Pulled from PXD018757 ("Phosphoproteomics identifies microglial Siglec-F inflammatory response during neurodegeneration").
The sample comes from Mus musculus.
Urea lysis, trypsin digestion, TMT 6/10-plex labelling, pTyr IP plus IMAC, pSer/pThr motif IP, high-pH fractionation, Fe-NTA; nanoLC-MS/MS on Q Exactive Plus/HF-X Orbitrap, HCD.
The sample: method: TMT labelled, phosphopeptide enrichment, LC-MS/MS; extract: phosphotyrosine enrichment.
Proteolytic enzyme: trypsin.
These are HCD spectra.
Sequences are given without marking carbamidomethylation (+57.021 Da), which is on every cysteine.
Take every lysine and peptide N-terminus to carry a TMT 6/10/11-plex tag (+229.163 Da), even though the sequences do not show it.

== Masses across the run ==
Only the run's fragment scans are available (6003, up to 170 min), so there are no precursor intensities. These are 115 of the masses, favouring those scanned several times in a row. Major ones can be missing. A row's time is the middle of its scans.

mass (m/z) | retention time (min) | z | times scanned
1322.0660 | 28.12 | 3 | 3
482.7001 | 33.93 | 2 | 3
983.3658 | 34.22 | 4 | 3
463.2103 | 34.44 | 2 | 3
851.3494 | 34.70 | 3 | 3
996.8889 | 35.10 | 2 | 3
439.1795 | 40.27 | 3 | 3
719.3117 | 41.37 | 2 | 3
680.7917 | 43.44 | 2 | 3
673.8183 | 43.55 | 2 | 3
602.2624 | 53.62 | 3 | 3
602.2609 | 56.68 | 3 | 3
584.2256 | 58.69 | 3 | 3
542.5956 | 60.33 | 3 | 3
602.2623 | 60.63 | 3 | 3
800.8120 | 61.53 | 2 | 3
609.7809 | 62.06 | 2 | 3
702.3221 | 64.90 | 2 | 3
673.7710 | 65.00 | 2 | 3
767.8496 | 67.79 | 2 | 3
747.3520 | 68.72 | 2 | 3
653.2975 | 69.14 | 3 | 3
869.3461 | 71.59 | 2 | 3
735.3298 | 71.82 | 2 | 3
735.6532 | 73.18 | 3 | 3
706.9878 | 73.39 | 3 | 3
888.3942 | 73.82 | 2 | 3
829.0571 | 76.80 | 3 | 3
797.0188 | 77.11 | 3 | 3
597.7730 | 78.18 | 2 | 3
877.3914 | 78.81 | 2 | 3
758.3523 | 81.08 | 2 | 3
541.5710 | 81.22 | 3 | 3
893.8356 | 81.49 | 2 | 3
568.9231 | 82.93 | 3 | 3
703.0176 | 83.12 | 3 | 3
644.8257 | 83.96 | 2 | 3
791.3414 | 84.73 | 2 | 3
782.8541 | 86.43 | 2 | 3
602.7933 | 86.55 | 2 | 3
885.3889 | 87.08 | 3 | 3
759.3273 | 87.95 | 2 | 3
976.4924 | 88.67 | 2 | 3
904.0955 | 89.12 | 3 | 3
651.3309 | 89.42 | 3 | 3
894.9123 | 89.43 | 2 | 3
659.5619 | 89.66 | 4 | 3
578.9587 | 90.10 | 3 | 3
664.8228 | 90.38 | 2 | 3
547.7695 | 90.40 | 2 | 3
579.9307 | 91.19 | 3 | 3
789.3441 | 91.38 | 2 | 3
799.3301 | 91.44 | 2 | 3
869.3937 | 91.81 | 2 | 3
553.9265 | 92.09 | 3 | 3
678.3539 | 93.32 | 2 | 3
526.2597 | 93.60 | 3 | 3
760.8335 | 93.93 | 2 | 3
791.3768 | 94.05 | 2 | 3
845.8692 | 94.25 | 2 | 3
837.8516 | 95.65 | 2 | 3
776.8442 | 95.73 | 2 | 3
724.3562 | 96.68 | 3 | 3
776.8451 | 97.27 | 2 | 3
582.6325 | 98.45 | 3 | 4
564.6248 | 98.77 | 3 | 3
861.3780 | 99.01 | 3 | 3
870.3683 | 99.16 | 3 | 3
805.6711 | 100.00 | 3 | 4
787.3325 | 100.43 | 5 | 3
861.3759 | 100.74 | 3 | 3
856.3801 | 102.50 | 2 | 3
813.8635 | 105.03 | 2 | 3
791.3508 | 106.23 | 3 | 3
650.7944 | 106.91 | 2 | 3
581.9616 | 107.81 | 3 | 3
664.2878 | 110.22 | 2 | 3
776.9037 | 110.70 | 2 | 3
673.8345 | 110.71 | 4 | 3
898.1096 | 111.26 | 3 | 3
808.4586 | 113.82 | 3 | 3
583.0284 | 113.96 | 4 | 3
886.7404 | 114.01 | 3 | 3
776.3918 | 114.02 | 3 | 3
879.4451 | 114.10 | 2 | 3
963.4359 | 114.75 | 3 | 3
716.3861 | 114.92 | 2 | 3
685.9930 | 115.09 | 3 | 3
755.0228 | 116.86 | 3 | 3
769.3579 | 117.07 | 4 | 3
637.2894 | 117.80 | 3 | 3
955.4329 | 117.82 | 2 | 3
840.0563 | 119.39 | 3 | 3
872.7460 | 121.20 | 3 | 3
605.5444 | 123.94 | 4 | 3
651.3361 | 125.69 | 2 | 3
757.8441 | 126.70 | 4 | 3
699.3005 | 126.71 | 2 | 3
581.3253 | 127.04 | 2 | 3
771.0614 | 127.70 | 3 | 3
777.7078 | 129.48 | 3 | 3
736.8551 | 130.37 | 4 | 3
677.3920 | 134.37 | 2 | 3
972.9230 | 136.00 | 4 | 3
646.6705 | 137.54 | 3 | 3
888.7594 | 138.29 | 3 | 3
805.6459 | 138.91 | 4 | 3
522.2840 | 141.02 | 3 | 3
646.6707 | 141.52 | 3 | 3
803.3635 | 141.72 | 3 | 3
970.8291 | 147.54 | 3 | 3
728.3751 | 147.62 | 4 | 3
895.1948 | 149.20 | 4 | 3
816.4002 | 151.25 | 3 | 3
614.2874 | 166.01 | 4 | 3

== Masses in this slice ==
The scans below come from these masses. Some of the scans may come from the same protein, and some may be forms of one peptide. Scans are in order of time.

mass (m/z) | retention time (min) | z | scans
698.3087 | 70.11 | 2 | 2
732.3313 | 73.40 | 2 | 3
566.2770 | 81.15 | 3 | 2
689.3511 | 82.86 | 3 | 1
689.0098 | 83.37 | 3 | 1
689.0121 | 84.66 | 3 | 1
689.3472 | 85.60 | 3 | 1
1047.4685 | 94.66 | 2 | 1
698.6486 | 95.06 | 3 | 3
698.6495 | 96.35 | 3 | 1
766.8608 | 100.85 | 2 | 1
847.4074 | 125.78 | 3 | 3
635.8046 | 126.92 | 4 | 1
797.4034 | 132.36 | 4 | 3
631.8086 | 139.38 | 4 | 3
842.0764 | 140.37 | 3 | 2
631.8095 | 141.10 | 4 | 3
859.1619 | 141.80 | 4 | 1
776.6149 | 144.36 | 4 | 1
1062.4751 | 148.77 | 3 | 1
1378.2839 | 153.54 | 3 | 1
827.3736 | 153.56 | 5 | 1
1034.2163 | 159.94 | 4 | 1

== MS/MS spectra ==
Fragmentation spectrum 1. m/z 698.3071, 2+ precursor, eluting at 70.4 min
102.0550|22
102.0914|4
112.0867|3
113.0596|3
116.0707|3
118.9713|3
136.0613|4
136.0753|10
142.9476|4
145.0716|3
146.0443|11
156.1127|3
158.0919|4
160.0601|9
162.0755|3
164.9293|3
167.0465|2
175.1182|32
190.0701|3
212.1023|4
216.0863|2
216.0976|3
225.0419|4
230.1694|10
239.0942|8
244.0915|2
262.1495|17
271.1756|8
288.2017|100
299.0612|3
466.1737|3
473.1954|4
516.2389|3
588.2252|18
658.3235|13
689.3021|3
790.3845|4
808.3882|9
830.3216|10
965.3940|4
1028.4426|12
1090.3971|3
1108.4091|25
Rank 1: Y(ph)DQNYDIR
Match confidence: secure
Marked peaks:
288.2017: y2
175.1182: y1
1108.4091: b6
588.2252: b2
136.0753: Y immonium
830.3216: b4
230.1694: intact tag
808.3882: y6
271.1756: y2-17
473.1954: b1
790.3845: y6-18
158.0919: y1-17
216.0976: internal-DQ-28
689.3021: precursor-18^2+
1090.3971: b6-18
112.0867: R-17 immonium
244.0915: internal-DQ

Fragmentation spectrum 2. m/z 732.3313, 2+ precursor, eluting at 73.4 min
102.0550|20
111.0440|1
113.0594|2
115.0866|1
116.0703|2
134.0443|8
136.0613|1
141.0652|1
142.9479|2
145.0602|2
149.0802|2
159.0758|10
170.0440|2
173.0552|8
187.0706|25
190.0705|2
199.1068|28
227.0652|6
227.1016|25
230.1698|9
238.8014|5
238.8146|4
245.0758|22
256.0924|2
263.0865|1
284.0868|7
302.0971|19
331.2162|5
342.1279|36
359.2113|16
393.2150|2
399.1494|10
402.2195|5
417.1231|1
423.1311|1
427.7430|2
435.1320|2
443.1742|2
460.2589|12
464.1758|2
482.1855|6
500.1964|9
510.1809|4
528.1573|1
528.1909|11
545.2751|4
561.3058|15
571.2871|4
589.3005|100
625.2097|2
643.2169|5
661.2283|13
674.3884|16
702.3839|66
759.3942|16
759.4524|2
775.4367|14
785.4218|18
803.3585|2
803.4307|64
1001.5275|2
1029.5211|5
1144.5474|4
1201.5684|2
Rank 1: ETEITPEDGED
Match confidence: secure
Marked peaks:
589.3005: b3
702.3839: b4
803.4307: b5
342.1279: internal-PED
199.1068: internal-TP
187.0706: internal-GE
227.1016: internal-PE
245.0758: y2-18
102.0550: E immonium
302.0971: y3-18
785.4218: b5-18
674.3884: a4
359.2113: b1
561.3058: a3
775.4367: a5
661.2283: y6
460.2589: b2
528.1909: internal-PEDGE
159.0758: internal-GE-28
399.1494: internal-PEDG
230.1698: intact tag
173.0552: internal-DG
134.0443: y1
331.2162: a1
643.2169: y6-18
1029.5211: b7
1144.5474: b8
571.2871: b3-18
1001.5275: a7
145.0602: internal-DG-28
1201.5684: b9
443.1742: internal-TPED
435.1320: y4
263.0865: y2
417.1231: y4-18

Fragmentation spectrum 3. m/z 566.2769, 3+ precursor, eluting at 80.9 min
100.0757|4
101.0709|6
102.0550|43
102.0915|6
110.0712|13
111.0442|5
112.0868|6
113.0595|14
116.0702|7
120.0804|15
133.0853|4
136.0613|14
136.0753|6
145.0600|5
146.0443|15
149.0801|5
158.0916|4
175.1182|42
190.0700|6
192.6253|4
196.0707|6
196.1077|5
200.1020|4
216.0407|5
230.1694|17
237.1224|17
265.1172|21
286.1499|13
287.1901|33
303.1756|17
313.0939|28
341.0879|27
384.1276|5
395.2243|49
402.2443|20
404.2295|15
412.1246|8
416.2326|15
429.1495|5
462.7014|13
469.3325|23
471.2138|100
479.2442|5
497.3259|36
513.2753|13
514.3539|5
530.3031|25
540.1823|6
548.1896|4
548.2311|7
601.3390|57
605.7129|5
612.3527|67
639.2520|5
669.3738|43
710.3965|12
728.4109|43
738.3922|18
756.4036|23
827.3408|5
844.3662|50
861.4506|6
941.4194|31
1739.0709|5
Rank 1: GPLDGSPY(ph)AQVQR
Match confidence: secure
Marked peaks:
471.2138: y7^2+
612.3527: b4
601.3390: y5
844.3662: y6
669.3738: b5
728.4109: a6
175.1182: y1
497.3259: b3
287.1901: b1
941.4194: y7
313.0939: internal-PY(ph)-28
341.0879: internal-PY(ph)
530.3031: y4
756.4036: b6
469.3325: a3
402.2443: y3
738.3922: b6-18
230.1694: intact tag
303.1756: y2
286.1499: y2-17
513.2753: y4-17
462.7014: y7-17^2+
412.1246: internal-PY(ph)A
101.0709: Q immonium
540.1823: internal-PY(ph)AQ
136.0753: Y immonium
112.0868: R-17 immonium
216.0407: Y(ph) immonium
145.0600: internal-GS
827.3408: y6-17
639.2520: internal-PY(ph)AQV
200.1020: internal-AQ
158.0916: y1-17

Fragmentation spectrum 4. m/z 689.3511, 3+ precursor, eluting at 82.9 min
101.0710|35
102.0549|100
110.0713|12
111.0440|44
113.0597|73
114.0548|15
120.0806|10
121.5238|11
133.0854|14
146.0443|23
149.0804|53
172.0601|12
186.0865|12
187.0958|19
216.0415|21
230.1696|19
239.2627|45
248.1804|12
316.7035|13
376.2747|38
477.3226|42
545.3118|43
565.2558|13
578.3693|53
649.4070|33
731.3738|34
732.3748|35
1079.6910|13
Rank 1: SLDGEVGTGQY(ph)ATTK selected as M+1
Match confidence: favoured
Other possibilities: SLDGEVGT(ph)GQYATTK selected as M+1 (outside chance)
The doubt is over which residue is modified.
Marked peaks, assuming the first:
102.0549: E immonium
578.3693: y3
545.3118: b3
477.3226: y2
376.2747: y1
101.0710: Q immonium
732.3748: b5 13C
731.3738: b5
649.4070: y4
216.0415: Y(ph) immonium
230.1696: intact tag

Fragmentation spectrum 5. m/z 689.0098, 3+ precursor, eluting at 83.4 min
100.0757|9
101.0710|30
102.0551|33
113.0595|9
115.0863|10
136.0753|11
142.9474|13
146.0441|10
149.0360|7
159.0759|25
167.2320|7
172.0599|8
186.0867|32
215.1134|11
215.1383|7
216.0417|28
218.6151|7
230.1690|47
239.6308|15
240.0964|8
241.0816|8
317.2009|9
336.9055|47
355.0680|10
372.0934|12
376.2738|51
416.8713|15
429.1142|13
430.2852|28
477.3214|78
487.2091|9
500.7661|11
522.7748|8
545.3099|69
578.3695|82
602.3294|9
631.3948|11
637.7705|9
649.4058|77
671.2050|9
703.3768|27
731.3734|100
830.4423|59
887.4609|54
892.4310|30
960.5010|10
Rank 1: SLDGEVGTGQY(ph)ATTK
Match confidence: secure
Marked peaks:
731.3734: b5
578.3695: y3
477.3214: y2
649.4058: y4
545.3099: b3
830.4423: b6
887.4609: b7
376.2738: y1
230.1690: intact tag
102.0551: E immonium
186.0867: internal-GQ
892.4310: y5
101.0710: Q immonium
430.2852: b2
216.0417: Y(ph) immonium
703.3768: a5
159.0759: internal-GT
429.1142: internal-GQY(ph)
372.0934: internal-QY(ph)
631.3948: y4-18
136.0753: Y immonium
317.2009: b1
602.3294: b4

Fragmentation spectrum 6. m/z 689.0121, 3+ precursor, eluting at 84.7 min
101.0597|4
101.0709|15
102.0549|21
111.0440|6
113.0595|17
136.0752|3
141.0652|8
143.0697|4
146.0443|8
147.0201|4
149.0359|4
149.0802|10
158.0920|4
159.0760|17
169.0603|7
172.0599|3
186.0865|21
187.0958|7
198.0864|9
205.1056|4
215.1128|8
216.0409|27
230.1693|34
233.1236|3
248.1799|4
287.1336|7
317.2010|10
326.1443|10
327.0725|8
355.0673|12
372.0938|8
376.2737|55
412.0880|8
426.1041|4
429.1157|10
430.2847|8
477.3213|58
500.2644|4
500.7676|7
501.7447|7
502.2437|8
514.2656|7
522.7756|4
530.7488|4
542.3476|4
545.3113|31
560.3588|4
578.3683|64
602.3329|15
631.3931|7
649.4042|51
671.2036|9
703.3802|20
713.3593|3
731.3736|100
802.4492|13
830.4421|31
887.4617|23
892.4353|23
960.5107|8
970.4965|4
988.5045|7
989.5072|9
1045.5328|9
Same precursor as scan 5. Recurring here: that scan's b5, b6, b7, y1, y2, y3, y4 and y5.
Rank 1: SLDGEVGTGQY(ph)ATTK
Match confidence: secure
Marked peaks:
731.3736: b5
578.3683: y3
477.3213: y2
376.2737: y1
649.4042: y4
230.1693: intact tag
830.4421: b6
545.3113: b3
216.0409: Y(ph) immonium
892.4353: y5
887.4617: b7
186.0865: internal-GQ
102.0549: E immonium
703.3802: a5
159.0760: internal-GT
101.0709: Q immonium
602.3329: b4
802.4492: a6
317.2010: b1
429.1157: internal-GQY(ph)
1045.5328: b9
989.5072: b8 13C
141.0652: internal-GT-18
372.0938: internal-QY(ph)
430.2847: b2
502.2437: y6-18^2+ 13C
960.5107: a8
988.5045: b8
631.3931: y4-18
501.7447: y6-18^2+
287.1336: internal-TGQ
970.4965: b8-18
158.0920: internal-GQ-28
530.7488: y7-17^2+
560.3588: y3-18
136.0752: Y immonium
713.3593: b5-18

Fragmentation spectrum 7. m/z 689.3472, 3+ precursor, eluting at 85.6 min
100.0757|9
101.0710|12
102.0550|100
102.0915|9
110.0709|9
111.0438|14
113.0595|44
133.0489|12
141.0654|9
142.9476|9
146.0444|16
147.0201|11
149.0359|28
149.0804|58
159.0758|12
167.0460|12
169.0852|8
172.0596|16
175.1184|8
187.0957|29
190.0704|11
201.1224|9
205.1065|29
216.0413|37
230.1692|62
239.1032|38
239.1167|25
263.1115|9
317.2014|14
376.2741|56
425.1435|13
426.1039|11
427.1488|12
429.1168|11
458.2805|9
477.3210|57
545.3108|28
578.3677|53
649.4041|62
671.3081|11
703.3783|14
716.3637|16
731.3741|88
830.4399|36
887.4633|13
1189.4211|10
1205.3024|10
Rank 1: SLDGEVGTGQY(ph)ATTK selected as M+1
Match confidence: favoured
Other possibilities: SLDGEVGT(ph)GQYATTK selected as M+1 (outside chance)
The doubt is over which residue is modified.
Marked peaks, assuming the first:
102.0550: E immonium
731.3741: b5
230.1692: intact tag
649.4041: y4
477.3210: y2
376.2741: y1
578.3677: y3
216.0413: Y(ph) immonium
830.4399: b6
545.3108: b3
703.3783: a5
317.2014: b1
887.4633: b7
101.0710: Q immonium
429.1168: internal-GQY(ph)

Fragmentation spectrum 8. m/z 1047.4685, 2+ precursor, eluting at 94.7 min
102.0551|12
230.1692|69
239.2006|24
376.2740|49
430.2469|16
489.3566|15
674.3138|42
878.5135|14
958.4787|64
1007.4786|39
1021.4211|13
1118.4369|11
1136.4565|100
Rank 1: AEEDSMEDPY(ph)ELK
Match confidence: secure
Marked peaks:
1136.4565: b8
230.1692: intact tag
958.4787: y5
376.2740: y1
674.3138: b4
430.2469: b2
489.3566: y2
1021.4211: b7
102.0551: E immonium
1118.4369: b8-18

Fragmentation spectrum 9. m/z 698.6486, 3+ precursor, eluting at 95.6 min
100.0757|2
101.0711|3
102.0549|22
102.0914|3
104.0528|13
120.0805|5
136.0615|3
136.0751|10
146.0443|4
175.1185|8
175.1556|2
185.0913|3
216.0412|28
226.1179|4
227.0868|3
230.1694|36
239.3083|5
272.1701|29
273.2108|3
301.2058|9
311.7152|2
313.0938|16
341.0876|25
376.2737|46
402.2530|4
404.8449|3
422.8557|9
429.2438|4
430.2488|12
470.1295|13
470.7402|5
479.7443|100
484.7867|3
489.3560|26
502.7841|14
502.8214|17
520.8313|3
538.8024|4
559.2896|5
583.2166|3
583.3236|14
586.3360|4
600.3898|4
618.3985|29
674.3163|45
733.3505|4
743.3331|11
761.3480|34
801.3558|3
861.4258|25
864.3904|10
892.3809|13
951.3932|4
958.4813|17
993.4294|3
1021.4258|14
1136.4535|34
Same neutral mass as scan 8, in a different charge state. Shared peaks include scan 8's b2, b4, b7, b8, y1, y2 and y5.
Rank 1: AEEDSMEDPY(ph)ELK
Match confidence: secure
Marked peaks:
479.7443: y5^2+
376.2737: y1
674.3163: b4
230.1694: intact tag
761.3480: b5
1136.4535: b8
618.3985: y3
216.0412: Y(ph) immonium
489.3560: y2
861.4258: y4
341.0876: internal-PY(ph)
102.0549: E immonium
958.4813: y5
313.0938: internal-PY(ph)-28
1021.4258: b7
104.0528: M immonium
470.1295: internal-PY(ph)E
892.3809: b6
430.2488: b2
743.3331: b5-18
864.3904: a6
136.0751: Y immonium
301.2058: b1
559.2896: b3
470.7402: y5-18^2+
733.3505: a5
600.3898: y3-18
402.2530: a2
583.2166: internal-PY(ph)EL
273.2108: a1
993.4294: a7

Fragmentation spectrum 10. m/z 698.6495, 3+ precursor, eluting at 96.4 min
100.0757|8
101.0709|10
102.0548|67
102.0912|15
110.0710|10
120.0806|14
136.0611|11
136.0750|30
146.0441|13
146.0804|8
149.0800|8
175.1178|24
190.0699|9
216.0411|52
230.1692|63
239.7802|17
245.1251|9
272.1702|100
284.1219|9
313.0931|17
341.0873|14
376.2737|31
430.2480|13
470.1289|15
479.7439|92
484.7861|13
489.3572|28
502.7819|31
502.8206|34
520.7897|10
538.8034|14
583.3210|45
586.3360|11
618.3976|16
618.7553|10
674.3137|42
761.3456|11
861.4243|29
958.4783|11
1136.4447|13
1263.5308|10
The same precursor as scan 9. Shared peaks include that scan's b5, b8, y1, y2, y3, y4, y5 and y5^2+.
Rank 1: AEEDSMEDPY(ph)ELK
Match confidence: secure
Marked peaks:
479.7439: y5^2+
102.0548: E immonium
230.1692: intact tag
216.0411: Y(ph) immonium
674.3137: b4
376.2737: y1
136.0750: Y immonium
861.4243: y4
489.3572: y2
618.3976: y3
470.1289: internal-PY(ph)E
430.2480: b2
1136.4447: b8
958.4783: y5
761.3456: b5

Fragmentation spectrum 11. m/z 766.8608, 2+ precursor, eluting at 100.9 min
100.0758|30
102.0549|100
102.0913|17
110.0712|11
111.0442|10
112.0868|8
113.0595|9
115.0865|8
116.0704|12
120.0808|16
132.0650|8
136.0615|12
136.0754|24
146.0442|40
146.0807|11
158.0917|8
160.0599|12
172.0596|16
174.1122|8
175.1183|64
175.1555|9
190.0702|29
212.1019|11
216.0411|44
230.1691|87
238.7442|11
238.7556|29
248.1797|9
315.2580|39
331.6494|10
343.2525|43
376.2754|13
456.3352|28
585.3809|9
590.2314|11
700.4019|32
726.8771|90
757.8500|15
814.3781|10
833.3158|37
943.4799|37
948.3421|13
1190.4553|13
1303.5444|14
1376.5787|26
Rank 1: LIEDNEY(ph)TAR
Match confidence: probable
Other possibilities: IIEDNEY(ph)TAR (outside chance)
The sequence fits with Ile and with Leu.
Marked peaks, assuming the first:
102.0549: E immonium
230.1691: intact tag
175.1183: y1
216.0411: Y(ph) immonium
343.2525: b1
315.2580: a1
943.4799: b6
833.3158: y6
700.4019: b4
456.3352: b2
136.0754: Y immonium
757.8500: precursor-18^2+
1190.4553: y9
948.3421: y7
590.2314: y4
585.3809: b3
158.0917: y1-17
112.0868: R-17 immonium

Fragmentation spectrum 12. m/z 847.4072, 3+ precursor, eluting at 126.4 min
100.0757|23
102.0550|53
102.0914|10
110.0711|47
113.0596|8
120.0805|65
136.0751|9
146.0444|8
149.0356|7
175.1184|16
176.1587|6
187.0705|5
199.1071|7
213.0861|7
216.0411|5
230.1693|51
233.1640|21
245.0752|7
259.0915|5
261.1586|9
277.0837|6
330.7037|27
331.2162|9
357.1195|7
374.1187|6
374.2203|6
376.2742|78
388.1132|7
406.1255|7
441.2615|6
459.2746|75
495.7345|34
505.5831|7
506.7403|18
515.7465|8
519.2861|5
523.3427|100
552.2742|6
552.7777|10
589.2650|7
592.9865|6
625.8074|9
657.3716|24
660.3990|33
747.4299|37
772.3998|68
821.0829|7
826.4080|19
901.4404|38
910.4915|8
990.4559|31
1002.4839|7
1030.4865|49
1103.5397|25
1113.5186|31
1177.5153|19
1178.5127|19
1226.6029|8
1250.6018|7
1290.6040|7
Rank 1: TQPTDEEM(ox)LFIY(ph)SHFK
Match confidence: secure
Marked peaks:
523.3427: y2
376.2742: y1
459.2746: b2
772.3998: b5
120.0805: F immonium
102.0550: E immonium
230.1693: intact tag
1030.4865: b7
110.0711: H immonium
901.4404: b6
747.4299: y4
495.7345: y5^2+
660.3990: y3
990.4559: y5
1113.5186: b8-64
330.7037: y3^2+
1103.5397: y6
657.3716: b4
233.1640: internal-LF-28
1178.5127: b8 13C
1177.5153: b8
331.2162: b1
625.8074: y7^2+
136.0751: Y immonium
261.1586: internal-LF
1226.6029: b9-64
1002.4839: a7
1250.6018: y7
406.1255: internal-EEM(ox)
1290.6040: b9
245.0752: internal-DE
357.1195: internal-IY(ph)
388.1132: internal-EEM(ox)-18
199.1071: internal-PT
441.2615: b2-18
374.1187: internal-DEE
277.0837: internal-EM(ox)
374.2203: y4^2+
552.2742: y6^2+
259.0915: internal-EE
216.0411: Y(ph) immonium

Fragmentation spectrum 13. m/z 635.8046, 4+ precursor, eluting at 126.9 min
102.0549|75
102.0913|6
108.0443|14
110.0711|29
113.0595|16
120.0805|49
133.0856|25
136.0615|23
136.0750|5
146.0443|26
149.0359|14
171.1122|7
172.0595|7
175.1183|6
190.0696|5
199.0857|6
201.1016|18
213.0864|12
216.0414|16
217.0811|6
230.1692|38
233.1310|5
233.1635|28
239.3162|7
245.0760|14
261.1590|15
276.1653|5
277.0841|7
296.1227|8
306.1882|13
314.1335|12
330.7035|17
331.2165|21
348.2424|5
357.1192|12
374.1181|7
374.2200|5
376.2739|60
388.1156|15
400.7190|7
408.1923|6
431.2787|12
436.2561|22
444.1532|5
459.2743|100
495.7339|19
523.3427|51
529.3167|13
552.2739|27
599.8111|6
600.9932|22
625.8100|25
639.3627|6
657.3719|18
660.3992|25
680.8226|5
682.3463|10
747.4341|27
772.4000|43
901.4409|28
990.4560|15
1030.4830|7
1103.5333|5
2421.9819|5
Same neutral mass as scan 12, in a different charge state. The peaks in common include that scan's y3^2+, y4, y4^2+, y5, y5^2+, y6, y6^2+ and y7^2+.
Rank 1: TQPTDEEM(ox)LFIY(ph)SHFK
Match confidence: secure
Marked peaks:
459.2743: b2
102.0549: E immonium
376.2739: y1
523.3427: y2
120.0805: F immonium
772.4000: b5
230.1692: intact tag
110.0711: H immonium
901.4409: b6
233.1635: internal-LF-28
552.2739: y6^2+
747.4341: y4
625.8100: y7^2+
660.3992: y3
331.2165: b1
495.7339: y5^2+
657.3719: b4
330.7035: y3^2+
216.0414: Y(ph) immonium
261.1590: internal-LF
990.4560: y5
245.0760: internal-DE
314.1335: internal-PTD
357.1192: internal-IY(ph)
431.2787: a2
682.3463: y8^2+
296.1227: internal-PTD-18
374.1181: internal-DEE
277.0841: internal-EM(ox)
1030.4830: b7
217.0811: internal-TD
639.3627: b4-18
408.1923: internal-M(ox)LF
1103.5333: y6
444.1532: internal-IY(ph)S
136.0750: Y immonium
374.2200: y4^2+

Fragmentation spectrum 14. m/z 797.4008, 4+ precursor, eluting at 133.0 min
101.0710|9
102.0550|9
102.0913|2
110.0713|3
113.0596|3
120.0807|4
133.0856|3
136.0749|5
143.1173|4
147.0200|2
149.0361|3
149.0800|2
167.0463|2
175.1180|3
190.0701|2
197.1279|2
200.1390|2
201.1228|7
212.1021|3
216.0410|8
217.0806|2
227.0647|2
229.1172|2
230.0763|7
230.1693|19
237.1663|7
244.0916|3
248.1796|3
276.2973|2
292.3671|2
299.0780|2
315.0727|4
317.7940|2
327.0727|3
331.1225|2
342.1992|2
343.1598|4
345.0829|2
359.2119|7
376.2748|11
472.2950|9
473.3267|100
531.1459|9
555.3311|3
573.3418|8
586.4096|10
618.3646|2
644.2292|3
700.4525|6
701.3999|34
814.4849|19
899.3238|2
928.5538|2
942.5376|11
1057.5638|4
Rank 1: none found

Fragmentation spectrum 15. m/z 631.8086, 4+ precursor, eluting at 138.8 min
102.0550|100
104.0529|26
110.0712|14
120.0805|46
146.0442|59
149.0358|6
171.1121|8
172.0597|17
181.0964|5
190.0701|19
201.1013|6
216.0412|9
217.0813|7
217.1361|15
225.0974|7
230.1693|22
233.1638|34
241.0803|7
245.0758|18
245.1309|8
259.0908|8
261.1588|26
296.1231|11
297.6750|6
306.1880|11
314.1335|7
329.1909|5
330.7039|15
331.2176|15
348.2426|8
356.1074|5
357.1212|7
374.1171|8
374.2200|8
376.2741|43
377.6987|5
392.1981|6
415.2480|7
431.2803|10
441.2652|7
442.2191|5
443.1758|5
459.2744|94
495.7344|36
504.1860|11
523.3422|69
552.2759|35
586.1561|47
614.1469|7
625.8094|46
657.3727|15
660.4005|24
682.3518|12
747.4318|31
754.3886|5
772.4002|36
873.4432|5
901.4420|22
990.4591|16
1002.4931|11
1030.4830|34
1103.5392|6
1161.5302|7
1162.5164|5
Relative to scan 13, the neutral mass is about 15.98 Da lighter. Shared peaks include that scan's y4, y4^2+, y5, y5^2+, y6, y6^2+, y7^2+ and y8^2+.
Rank 1: TQPTDEEMLFIY(ph)SHFK
Match confidence: secure
Marked peaks:
102.0550: E immonium
459.2744: b2
523.3422: y2
625.8094: y7^2+
120.0805: F immonium
376.2741: y1
772.4002: b5
495.7344: y5^2+
552.2759: y6^2+
233.1638: internal-LF-28
1030.4830: b7
747.4318: y4
104.0529: M immonium
261.1588: internal-LF
660.4005: y3
230.1693: intact tag
901.4420: b6
245.0758: internal-DE
990.4591: y5
330.7039: y3^2+
217.1361: internal-ML-28
657.3727: b4
331.2176: b1
110.0712: H immonium
682.3518: y8^2+
1002.4931: a7
504.1860: internal-FIY(ph)
296.1231: internal-PTD-18
431.2803: a2
216.0412: Y(ph) immonium
245.1309: internal-ML
259.0908: internal-EE
374.2200: y4^2+
374.1171: internal-DEE
314.1335: internal-PTD
1161.5302: b8
357.1212: internal-IY(ph)
441.2652: b2-18
217.0813: internal-TD
225.0974: internal-SH
241.0803: internal-EE-18
392.1981: internal-MLF
1103.5392: y6
873.4432: a6
754.3886: b5-18
443.1758: internal-PTDE
356.1074: internal-DEE-18

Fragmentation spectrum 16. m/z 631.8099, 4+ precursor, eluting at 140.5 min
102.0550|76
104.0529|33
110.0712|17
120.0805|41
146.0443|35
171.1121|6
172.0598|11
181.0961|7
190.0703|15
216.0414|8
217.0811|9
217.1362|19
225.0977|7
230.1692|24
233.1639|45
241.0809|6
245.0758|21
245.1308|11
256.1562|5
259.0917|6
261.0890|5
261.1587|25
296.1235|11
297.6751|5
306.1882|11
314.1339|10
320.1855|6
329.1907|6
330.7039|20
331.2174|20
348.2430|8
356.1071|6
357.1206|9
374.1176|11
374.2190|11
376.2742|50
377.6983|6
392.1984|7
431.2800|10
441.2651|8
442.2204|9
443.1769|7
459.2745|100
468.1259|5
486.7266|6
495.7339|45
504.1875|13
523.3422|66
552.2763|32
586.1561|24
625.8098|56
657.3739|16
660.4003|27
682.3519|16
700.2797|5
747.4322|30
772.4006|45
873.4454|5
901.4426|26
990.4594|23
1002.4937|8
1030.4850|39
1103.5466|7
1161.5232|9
Same precursor as scan 15, but 2 min later. The peaks in common include scan 15's y4, y4^2+, y5, y5^2+, y6, y6^2+, y7^2+ and y8^2+.
Rank 1: TQPTDEEMLFIY(ph)SHFK
Match confidence: secure
Marked peaks:
459.2745: b2
102.0550: E immonium
523.3422: y2
625.8098: y7^2+
376.2742: y1
772.4006: b5
495.7339: y5^2+
233.1639: internal-LF-28
120.0805: F immonium
1030.4850: b7
104.0529: M immonium
552.2763: y6^2+
747.4322: y4
660.4003: y3
901.4426: b6
261.1587: internal-LF
230.1692: intact tag
990.4594: y5
245.0758: internal-DE
331.2174: b1
330.7039: y3^2+
217.1362: internal-ML-28
110.0712: H immonium
657.3739: b4
682.3519: y8^2+
504.1875: internal-FIY(ph)
296.1235: internal-PTD-18
245.1308: internal-ML
374.1176: internal-DEE
374.2190: y4^2+
314.1339: internal-PTD
431.2800: a2
1161.5232: b8
217.0811: internal-TD
357.1206: internal-IY(ph)
216.0414: Y(ph) immonium
1002.4937: a7
441.2651: b2-18
392.1984: internal-MLF
1103.5466: y6
225.0977: internal-SH
443.1769: internal-PTDE
259.0917: internal-EE
241.0809: internal-EE-18
486.7266: y5-18^2+
356.1071: internal-DEE-18
261.0890: internal-EM
468.1259: internal-Y(ph)SH
873.4454: a6

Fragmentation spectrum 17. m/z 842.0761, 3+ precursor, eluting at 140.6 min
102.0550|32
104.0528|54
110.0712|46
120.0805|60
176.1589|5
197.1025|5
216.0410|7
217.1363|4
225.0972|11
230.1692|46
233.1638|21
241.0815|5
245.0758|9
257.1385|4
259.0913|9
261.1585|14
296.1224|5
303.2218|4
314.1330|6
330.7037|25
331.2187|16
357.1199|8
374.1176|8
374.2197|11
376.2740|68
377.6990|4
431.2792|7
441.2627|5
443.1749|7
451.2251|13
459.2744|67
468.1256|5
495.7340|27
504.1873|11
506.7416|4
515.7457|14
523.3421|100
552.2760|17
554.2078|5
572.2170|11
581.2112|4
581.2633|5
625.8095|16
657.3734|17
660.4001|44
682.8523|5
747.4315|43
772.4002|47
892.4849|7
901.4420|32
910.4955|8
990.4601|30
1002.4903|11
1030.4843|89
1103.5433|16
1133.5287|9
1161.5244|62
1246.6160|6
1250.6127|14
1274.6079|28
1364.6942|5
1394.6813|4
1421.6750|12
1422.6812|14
The same neutral mass as scan 15, in a different charge state, but 2 min later. Recurring here: that scan's y3^2+, y4, y4^2+, y5, y5^2+, y6, y6^2+ and y7^2+.
Rank 1: TQPTDEEMLFIY(ph)SHFK
Match confidence: secure
Marked peaks:
523.3421: y2
1030.4843: b7
376.2740: y1
459.2744: b2
1161.5244: b8
120.0805: F immonium
104.0528: M immonium
772.4002: b5
110.0712: H immonium
230.1692: intact tag
660.4001: y3
747.4315: y4
901.4420: b6
102.0550: E immonium
990.4601: y5
1274.6079: b9
495.7340: y5^2+
330.7037: y3^2+
233.1638: internal-LF-28
657.3734: b4
552.2760: y6^2+
331.2187: b1
625.8095: y7^2+
1103.5433: y6
261.1585: internal-LF
1422.6812: b10 13C
1250.6127: y7
1421.6750: b10
1002.4903: a7
374.2197: y4^2+
572.2170: internal-PTDEE
225.0972: internal-SH
504.1873: internal-FIY(ph)
1133.5287: a8
245.0758: internal-DE
259.0913: internal-EE
374.1176: internal-DEE
357.1199: internal-IY(ph)
216.0410: Y(ph) immonium
431.2792: a2
443.1749: internal-PTDE
1246.6160: a9
314.1330: internal-PTD
197.1025: internal-SH-28
241.0815: internal-EE-18
296.1224: internal-PTD-18
441.2627: b2-18
468.1256: internal-Y(ph)SH
303.2218: a1
581.2112: internal-IY(ph)SH

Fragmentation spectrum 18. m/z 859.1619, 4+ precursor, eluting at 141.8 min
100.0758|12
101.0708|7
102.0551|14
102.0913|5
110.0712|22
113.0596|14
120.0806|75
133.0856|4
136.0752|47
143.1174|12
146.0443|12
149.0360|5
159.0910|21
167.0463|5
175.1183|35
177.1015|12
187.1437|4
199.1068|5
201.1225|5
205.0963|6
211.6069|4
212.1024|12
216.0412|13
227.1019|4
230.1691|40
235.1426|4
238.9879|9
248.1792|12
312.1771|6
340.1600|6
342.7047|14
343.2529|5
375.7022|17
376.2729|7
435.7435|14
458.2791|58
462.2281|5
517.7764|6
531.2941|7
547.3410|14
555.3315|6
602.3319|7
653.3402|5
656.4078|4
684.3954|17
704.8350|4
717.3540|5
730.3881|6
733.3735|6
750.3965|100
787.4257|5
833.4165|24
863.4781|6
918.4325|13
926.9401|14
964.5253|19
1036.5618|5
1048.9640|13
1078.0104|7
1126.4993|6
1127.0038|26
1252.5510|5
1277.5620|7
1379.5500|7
Rank 1: LDPYDSSEDDKEY(ph)VGFATLPNQVHR
Match confidence: secure
Marked peaks:
750.3965: y6
120.0806: F immonium
458.2791: b2
136.0752: Y immonium
230.1691: intact tag
175.1183: y1
833.4165: b5
110.0712: H immonium
964.5253: y8
375.7022: y6^2+
102.0551: E immonium
926.9401: b12^2+
918.4325: b12-17^2+
216.0412: Y(ph) immonium
212.1024: internal-PN
177.1015: internal-GF-28
1277.5620: b18-17^2+
602.3319: internal-DKE
101.0708: Q immonium
205.0963: internal-GF
555.3315: b3
863.4781: y7
312.1771: y2
733.3735: y6-17
340.1600: internal-PNQ
1126.4993: b15^2+
343.2529: b1
717.3540: internal-EDDK
653.3402: y5

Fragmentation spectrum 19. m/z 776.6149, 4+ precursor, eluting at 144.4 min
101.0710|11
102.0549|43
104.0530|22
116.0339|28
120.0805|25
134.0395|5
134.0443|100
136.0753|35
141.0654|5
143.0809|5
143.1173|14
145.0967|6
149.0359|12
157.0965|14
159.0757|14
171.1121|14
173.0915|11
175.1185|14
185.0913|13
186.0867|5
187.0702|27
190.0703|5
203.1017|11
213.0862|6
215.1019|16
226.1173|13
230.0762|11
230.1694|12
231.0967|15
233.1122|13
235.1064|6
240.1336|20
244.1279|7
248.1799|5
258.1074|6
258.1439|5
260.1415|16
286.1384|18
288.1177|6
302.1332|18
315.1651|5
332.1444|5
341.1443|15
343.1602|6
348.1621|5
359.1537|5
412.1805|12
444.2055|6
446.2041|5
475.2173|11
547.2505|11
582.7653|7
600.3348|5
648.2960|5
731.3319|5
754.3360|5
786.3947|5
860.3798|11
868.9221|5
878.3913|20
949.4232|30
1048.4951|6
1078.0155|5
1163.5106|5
Rank 1: SLNPQKSGEEEDS(ph)GSAAQLGMCNR
Match confidence: outside chance
Other possibilities: SLNPQKSGEEEDSGS(ph)AAQLGMCNR (outside chance); SLNPQKS(ph)GEEEDSGSAAQLGMCNR (outside chance); S(ph)LNPQKSGEEEDSGSAAQLGMCNR (outside chance)
The doubt is over which residue is modified.
Marked peaks, assuming the first:
102.0549: E immonium
949.4232: y8
104.0530: M immonium
878.3913: y7
175.1185: y1
230.1694: intact tag
475.2173: y8^2+
101.0710: Q immonium
582.7653: y11^2+
1078.0155: b16^2+

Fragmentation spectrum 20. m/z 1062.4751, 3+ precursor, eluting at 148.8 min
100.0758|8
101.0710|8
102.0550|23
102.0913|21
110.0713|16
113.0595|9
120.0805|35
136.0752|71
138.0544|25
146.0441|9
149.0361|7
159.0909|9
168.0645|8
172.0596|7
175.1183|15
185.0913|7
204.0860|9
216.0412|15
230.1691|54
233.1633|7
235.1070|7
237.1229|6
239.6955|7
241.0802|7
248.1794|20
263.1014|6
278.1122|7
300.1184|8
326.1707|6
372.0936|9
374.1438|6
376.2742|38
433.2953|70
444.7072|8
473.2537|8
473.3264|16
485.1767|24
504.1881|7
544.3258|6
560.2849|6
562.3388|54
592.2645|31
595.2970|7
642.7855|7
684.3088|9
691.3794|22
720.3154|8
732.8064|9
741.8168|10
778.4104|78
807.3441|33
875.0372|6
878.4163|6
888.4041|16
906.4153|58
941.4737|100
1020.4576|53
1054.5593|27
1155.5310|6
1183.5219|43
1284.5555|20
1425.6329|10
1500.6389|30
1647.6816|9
Rank 1: NESCSVNYTTDFIY(ph)QLYSEEGK
Match confidence: probable
Marked peaks:
941.4737: y6
778.4104: y5
136.0752: Y immonium
433.2953: y2
906.4153: b6
230.1691: intact tag
562.3388: y3
1020.4576: b7
1183.5219: b8
376.2742: y1
120.0805: F immonium
807.3441: b5
1500.6389: b11
1054.5593: y7
485.1767: internal-IY(ph)Q
102.0550: E immonium
691.3794: y4
1284.5555: b9
888.4041: b6-18
216.0412: Y(ph) immonium
1425.6329: y9
372.0936: internal-Y(ph)Q
720.3154: b4
473.2537: b2
101.0710: Q immonium
504.1881: internal-FIY(ph)
278.1122: internal-NY
235.1070: internal-DF-28
878.4163: a6
263.1014: internal-DF
544.3258: y3-18
560.2849: b3
1155.5310: a8

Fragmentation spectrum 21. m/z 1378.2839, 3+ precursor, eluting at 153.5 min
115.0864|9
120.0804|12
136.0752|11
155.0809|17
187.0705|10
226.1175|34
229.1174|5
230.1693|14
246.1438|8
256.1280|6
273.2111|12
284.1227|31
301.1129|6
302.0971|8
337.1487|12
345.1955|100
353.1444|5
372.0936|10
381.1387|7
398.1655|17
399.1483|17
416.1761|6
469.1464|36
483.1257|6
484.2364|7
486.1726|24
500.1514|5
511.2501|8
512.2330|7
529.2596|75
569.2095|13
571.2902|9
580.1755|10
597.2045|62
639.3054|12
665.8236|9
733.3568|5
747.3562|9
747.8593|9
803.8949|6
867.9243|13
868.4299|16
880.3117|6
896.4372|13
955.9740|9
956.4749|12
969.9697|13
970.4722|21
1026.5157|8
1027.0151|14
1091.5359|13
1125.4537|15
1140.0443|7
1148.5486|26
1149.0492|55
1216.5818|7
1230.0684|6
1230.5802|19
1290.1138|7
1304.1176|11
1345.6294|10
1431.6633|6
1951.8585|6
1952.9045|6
Rank 1: DPEERPTFEYLQGFLEDYFTATEPQY(ph)QPGENL
Match confidence: probable
Marked peaks:
345.1955: b1
529.2596: y5
597.2045: internal-PQY(ph)Q
1149.0492: b17^2+ 13C
469.1464: internal-PQY(ph)
284.1227: internal-PGE
1148.5486: b17^2+
970.4722: b14^2+ 13C
398.1655: internal-PGEN
868.4299: b12^2+ 13C
1125.4537: y9
1027.0151: b15^2+ 13C
230.1693: intact tag
969.9697: b14^2+
867.9243: b12^2+
896.4372: b13^2+
120.0804: F immonium
639.3054: y6-18
136.0752: Y immonium
1345.6294: precursor-98^3+
571.2902: b3
747.8593: b10^2+ 13C
747.3562: b10^2+
665.8236: b9^2+
1026.5157: b15^2+
246.1438: y2
511.2501: y5-18
512.2330: y5-17
1230.0684: b18^2+
301.1129: internal-GEN
1431.6633: b22-17^2+
803.8949: b11^2+
229.1174: y2-17
500.1514: internal-QY(ph)Q

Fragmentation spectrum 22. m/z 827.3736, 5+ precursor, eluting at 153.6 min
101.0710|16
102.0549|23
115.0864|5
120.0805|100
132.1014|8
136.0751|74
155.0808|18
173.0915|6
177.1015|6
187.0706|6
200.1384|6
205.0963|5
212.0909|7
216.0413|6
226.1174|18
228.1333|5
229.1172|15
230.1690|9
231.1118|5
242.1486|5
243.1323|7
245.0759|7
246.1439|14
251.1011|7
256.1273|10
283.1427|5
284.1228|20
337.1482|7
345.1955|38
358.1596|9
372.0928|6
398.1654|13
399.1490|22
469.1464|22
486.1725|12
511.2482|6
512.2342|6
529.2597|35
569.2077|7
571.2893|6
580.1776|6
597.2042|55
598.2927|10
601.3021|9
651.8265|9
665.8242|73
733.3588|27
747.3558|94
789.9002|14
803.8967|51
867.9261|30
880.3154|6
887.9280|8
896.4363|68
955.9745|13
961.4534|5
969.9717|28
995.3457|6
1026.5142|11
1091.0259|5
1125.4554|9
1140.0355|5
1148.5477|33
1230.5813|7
The same neutral mass as scan 21, at another charge and at about the same time. The peaks in common include that scan's b12^2+, b13^2+, b14^2+, b15^2+, b17^2+, y2, y5 and y9.
Rank 1: DPEERPTFEYLQGFLEDYFTATEPQY(ph)QPGENL
Match confidence: probable
Other possibilities: DPEERPTFEYLQGFLEDY(ph)FTATEPQYQPGENL (outside chance)
The doubt is over which residue is modified.
Marked peaks, assuming the first:
120.0805: F immonium
747.3558: b10^2+
136.0751: Y immonium
665.8242: b9^2+
896.4363: b13^2+
597.2042: internal-PQY(ph)Q
803.8967: b11^2+
345.1955: b1
529.2597: y5
1148.5477: b17^2+
867.9261: b12^2+
969.9717: b14^2+
102.0549: E immonium
469.1464: internal-PQY(ph)
284.1228: internal-PGE
155.0808: internal-PG
226.1174: internal-PQ
101.0710: Q immonium
229.1172: y2-17
246.1439: y2
398.1654: internal-PGEN
1026.5142: b15^2+
601.3021: b8^2+
358.1596: y3-17
1125.4554: y9
230.1690: intact tag
887.9280: b13-17^2+
132.1014: y1
245.0759: internal-ED
243.1323: internal-LE
372.0928: internal-QY(ph)
187.0706: internal-GE
571.2893: b3
177.1015: internal-GF-28
173.0915: internal-TA
216.0413: Y(ph) immonium
512.2342: y5-17
511.2482: y5-18
205.0963: internal-GF
1091.0259: b16^2+
242.1486: internal-LQ
1140.0355: b17-17^2+
228.1333: y2-18
961.4534: b14-17^2+

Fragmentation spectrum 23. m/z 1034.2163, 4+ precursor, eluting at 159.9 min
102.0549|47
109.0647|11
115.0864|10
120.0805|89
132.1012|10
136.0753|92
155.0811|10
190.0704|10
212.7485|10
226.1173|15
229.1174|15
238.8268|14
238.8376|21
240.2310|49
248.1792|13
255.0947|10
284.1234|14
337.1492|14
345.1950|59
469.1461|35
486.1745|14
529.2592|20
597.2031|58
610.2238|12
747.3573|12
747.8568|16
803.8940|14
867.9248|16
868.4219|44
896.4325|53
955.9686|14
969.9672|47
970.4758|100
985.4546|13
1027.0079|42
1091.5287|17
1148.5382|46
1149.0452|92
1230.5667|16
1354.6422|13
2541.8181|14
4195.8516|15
Rank 1: DPEERPTFEYLQGFLEDYFTATEPQY(ph)QPGENL selected as M+1
Match confidence: uncertain
Other possibilities: DPEERPTFEYLQGFLEDY(ph)FTATEPQYQPGENL selected as M+1 (outside chance)
The doubt is over which residue is modified.
Marked peaks, assuming the first:
970.4758: b14^2+ 13C
1149.0452: b17^2+ 13C
136.0753: Y immonium
120.0805: F immonium
345.1950: b1
597.2031: internal-PQY(ph)Q
896.4325: b13^2+
102.0549: E immonium
969.9672: b14^2+
1148.5382: b17^2+
868.4219: b12^2+ 13C
469.1461: internal-PQY(ph)
529.2592: y5
747.8568: b10^2+ 13C
867.9248: b12^2+
229.1174: y2-17
803.8940: b11^2+
284.1234: internal-PGE
747.3573: b10^2+
132.1012: y1

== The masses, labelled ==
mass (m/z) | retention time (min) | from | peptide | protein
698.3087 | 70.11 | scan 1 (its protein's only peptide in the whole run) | Y(ph)DQNYDIR | Ap3b1 (or a close relative) (rests on one peptide)
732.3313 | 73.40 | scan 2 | ETEITPEDGED | Epb41l3
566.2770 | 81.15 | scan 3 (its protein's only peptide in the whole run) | GPLDGSPY(ph)AQVQR | Tns2 (rests on one peptide)
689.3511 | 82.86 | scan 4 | SLDGEVGTGQY(ph)ATTK selected as M+1 (site uncertain) | a variant or close relative of Epb41l3
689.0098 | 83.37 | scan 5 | SLDGEVGTGQY(ph)ATTK | a variant or close relative of Epb41l3
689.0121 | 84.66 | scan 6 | SLDGEVGTGQY(ph)ATTK | a variant or close relative of Epb41l3
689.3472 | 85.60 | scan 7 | SLDGEVGTGQY(ph)ATTK selected as M+1 (site uncertain) | a variant or close relative of Epb41l3
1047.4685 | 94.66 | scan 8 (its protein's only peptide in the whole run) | AEEDSMEDPY(ph)ELK | Pclo (rests on one peptide)
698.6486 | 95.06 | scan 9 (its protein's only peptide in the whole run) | AEEDSMEDPY(ph)ELK | Pclo (rests on one peptide)
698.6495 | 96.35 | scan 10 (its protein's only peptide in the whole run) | AEEDSMEDPY(ph)ELK | Pclo (rests on one peptide)
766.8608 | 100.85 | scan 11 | LIEDNEY(ph)TAR | Fyn (or a close relative)
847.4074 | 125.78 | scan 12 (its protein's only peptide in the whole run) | TQPTDEEM(ox)LFIY(ph)SHFK | Dbi (rests on one peptide)
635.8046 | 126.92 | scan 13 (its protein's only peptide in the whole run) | TQPTDEEM(ox)LFIY(ph)SHFK | Dbi (rests on one peptide)
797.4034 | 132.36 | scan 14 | unknown | -
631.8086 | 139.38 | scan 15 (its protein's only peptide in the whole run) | TQPTDEEMLFIY(ph)SHFK | Dbi (rests on one peptide)
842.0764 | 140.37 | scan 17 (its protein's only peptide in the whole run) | TQPTDEEMLFIY(ph)SHFK | Dbi (rests on one peptide)
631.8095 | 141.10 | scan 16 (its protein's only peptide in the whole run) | TQPTDEEMLFIY(ph)SHFK | Dbi (rests on one peptide)
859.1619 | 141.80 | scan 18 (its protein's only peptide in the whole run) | LDPYDSSEDDKEY(ph)VGFATLPNQVHR | Septin4 (rests on one peptide)
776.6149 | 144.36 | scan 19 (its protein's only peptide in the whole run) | SLNPQKSGEEEDS(ph)GSAAQLGMCNR (only a guess) | Htt, if the peptide is right (rests on one peptide)
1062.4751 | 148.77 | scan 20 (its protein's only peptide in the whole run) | NESCSVNYTTDFIY(ph)QLYSEEGK | Pfkp (rests on one peptide)
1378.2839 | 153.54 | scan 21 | DPEERPTFEYLQGFLEDYFTATEPQY(ph)QPGENL | Fyn
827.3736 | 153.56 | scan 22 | DPEERPTFEYLQGFLEDYFTATEPQY(ph)QPGENL (site uncertain) | Fyn
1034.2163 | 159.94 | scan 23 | DPEERPTFEYLQGFLEDYFTATEPQY(ph)QPGENL selected as M+1 (site uncertain) | Fyn

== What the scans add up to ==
- Scans 2, 4, 5, 6 and 7: 2 peptides of Band 4.1-like protein 3 (Epb41l3, Q9WV92) or of its close relatives.
- Scans 11, 21, 22 and 23: 2 peptides of Tyrosine-protein kinase Fyn (Fyn, P39688). These scans cover residues 414-423 and 506-537 of its 537 residues. 1 of the peptides could also come from a close relative.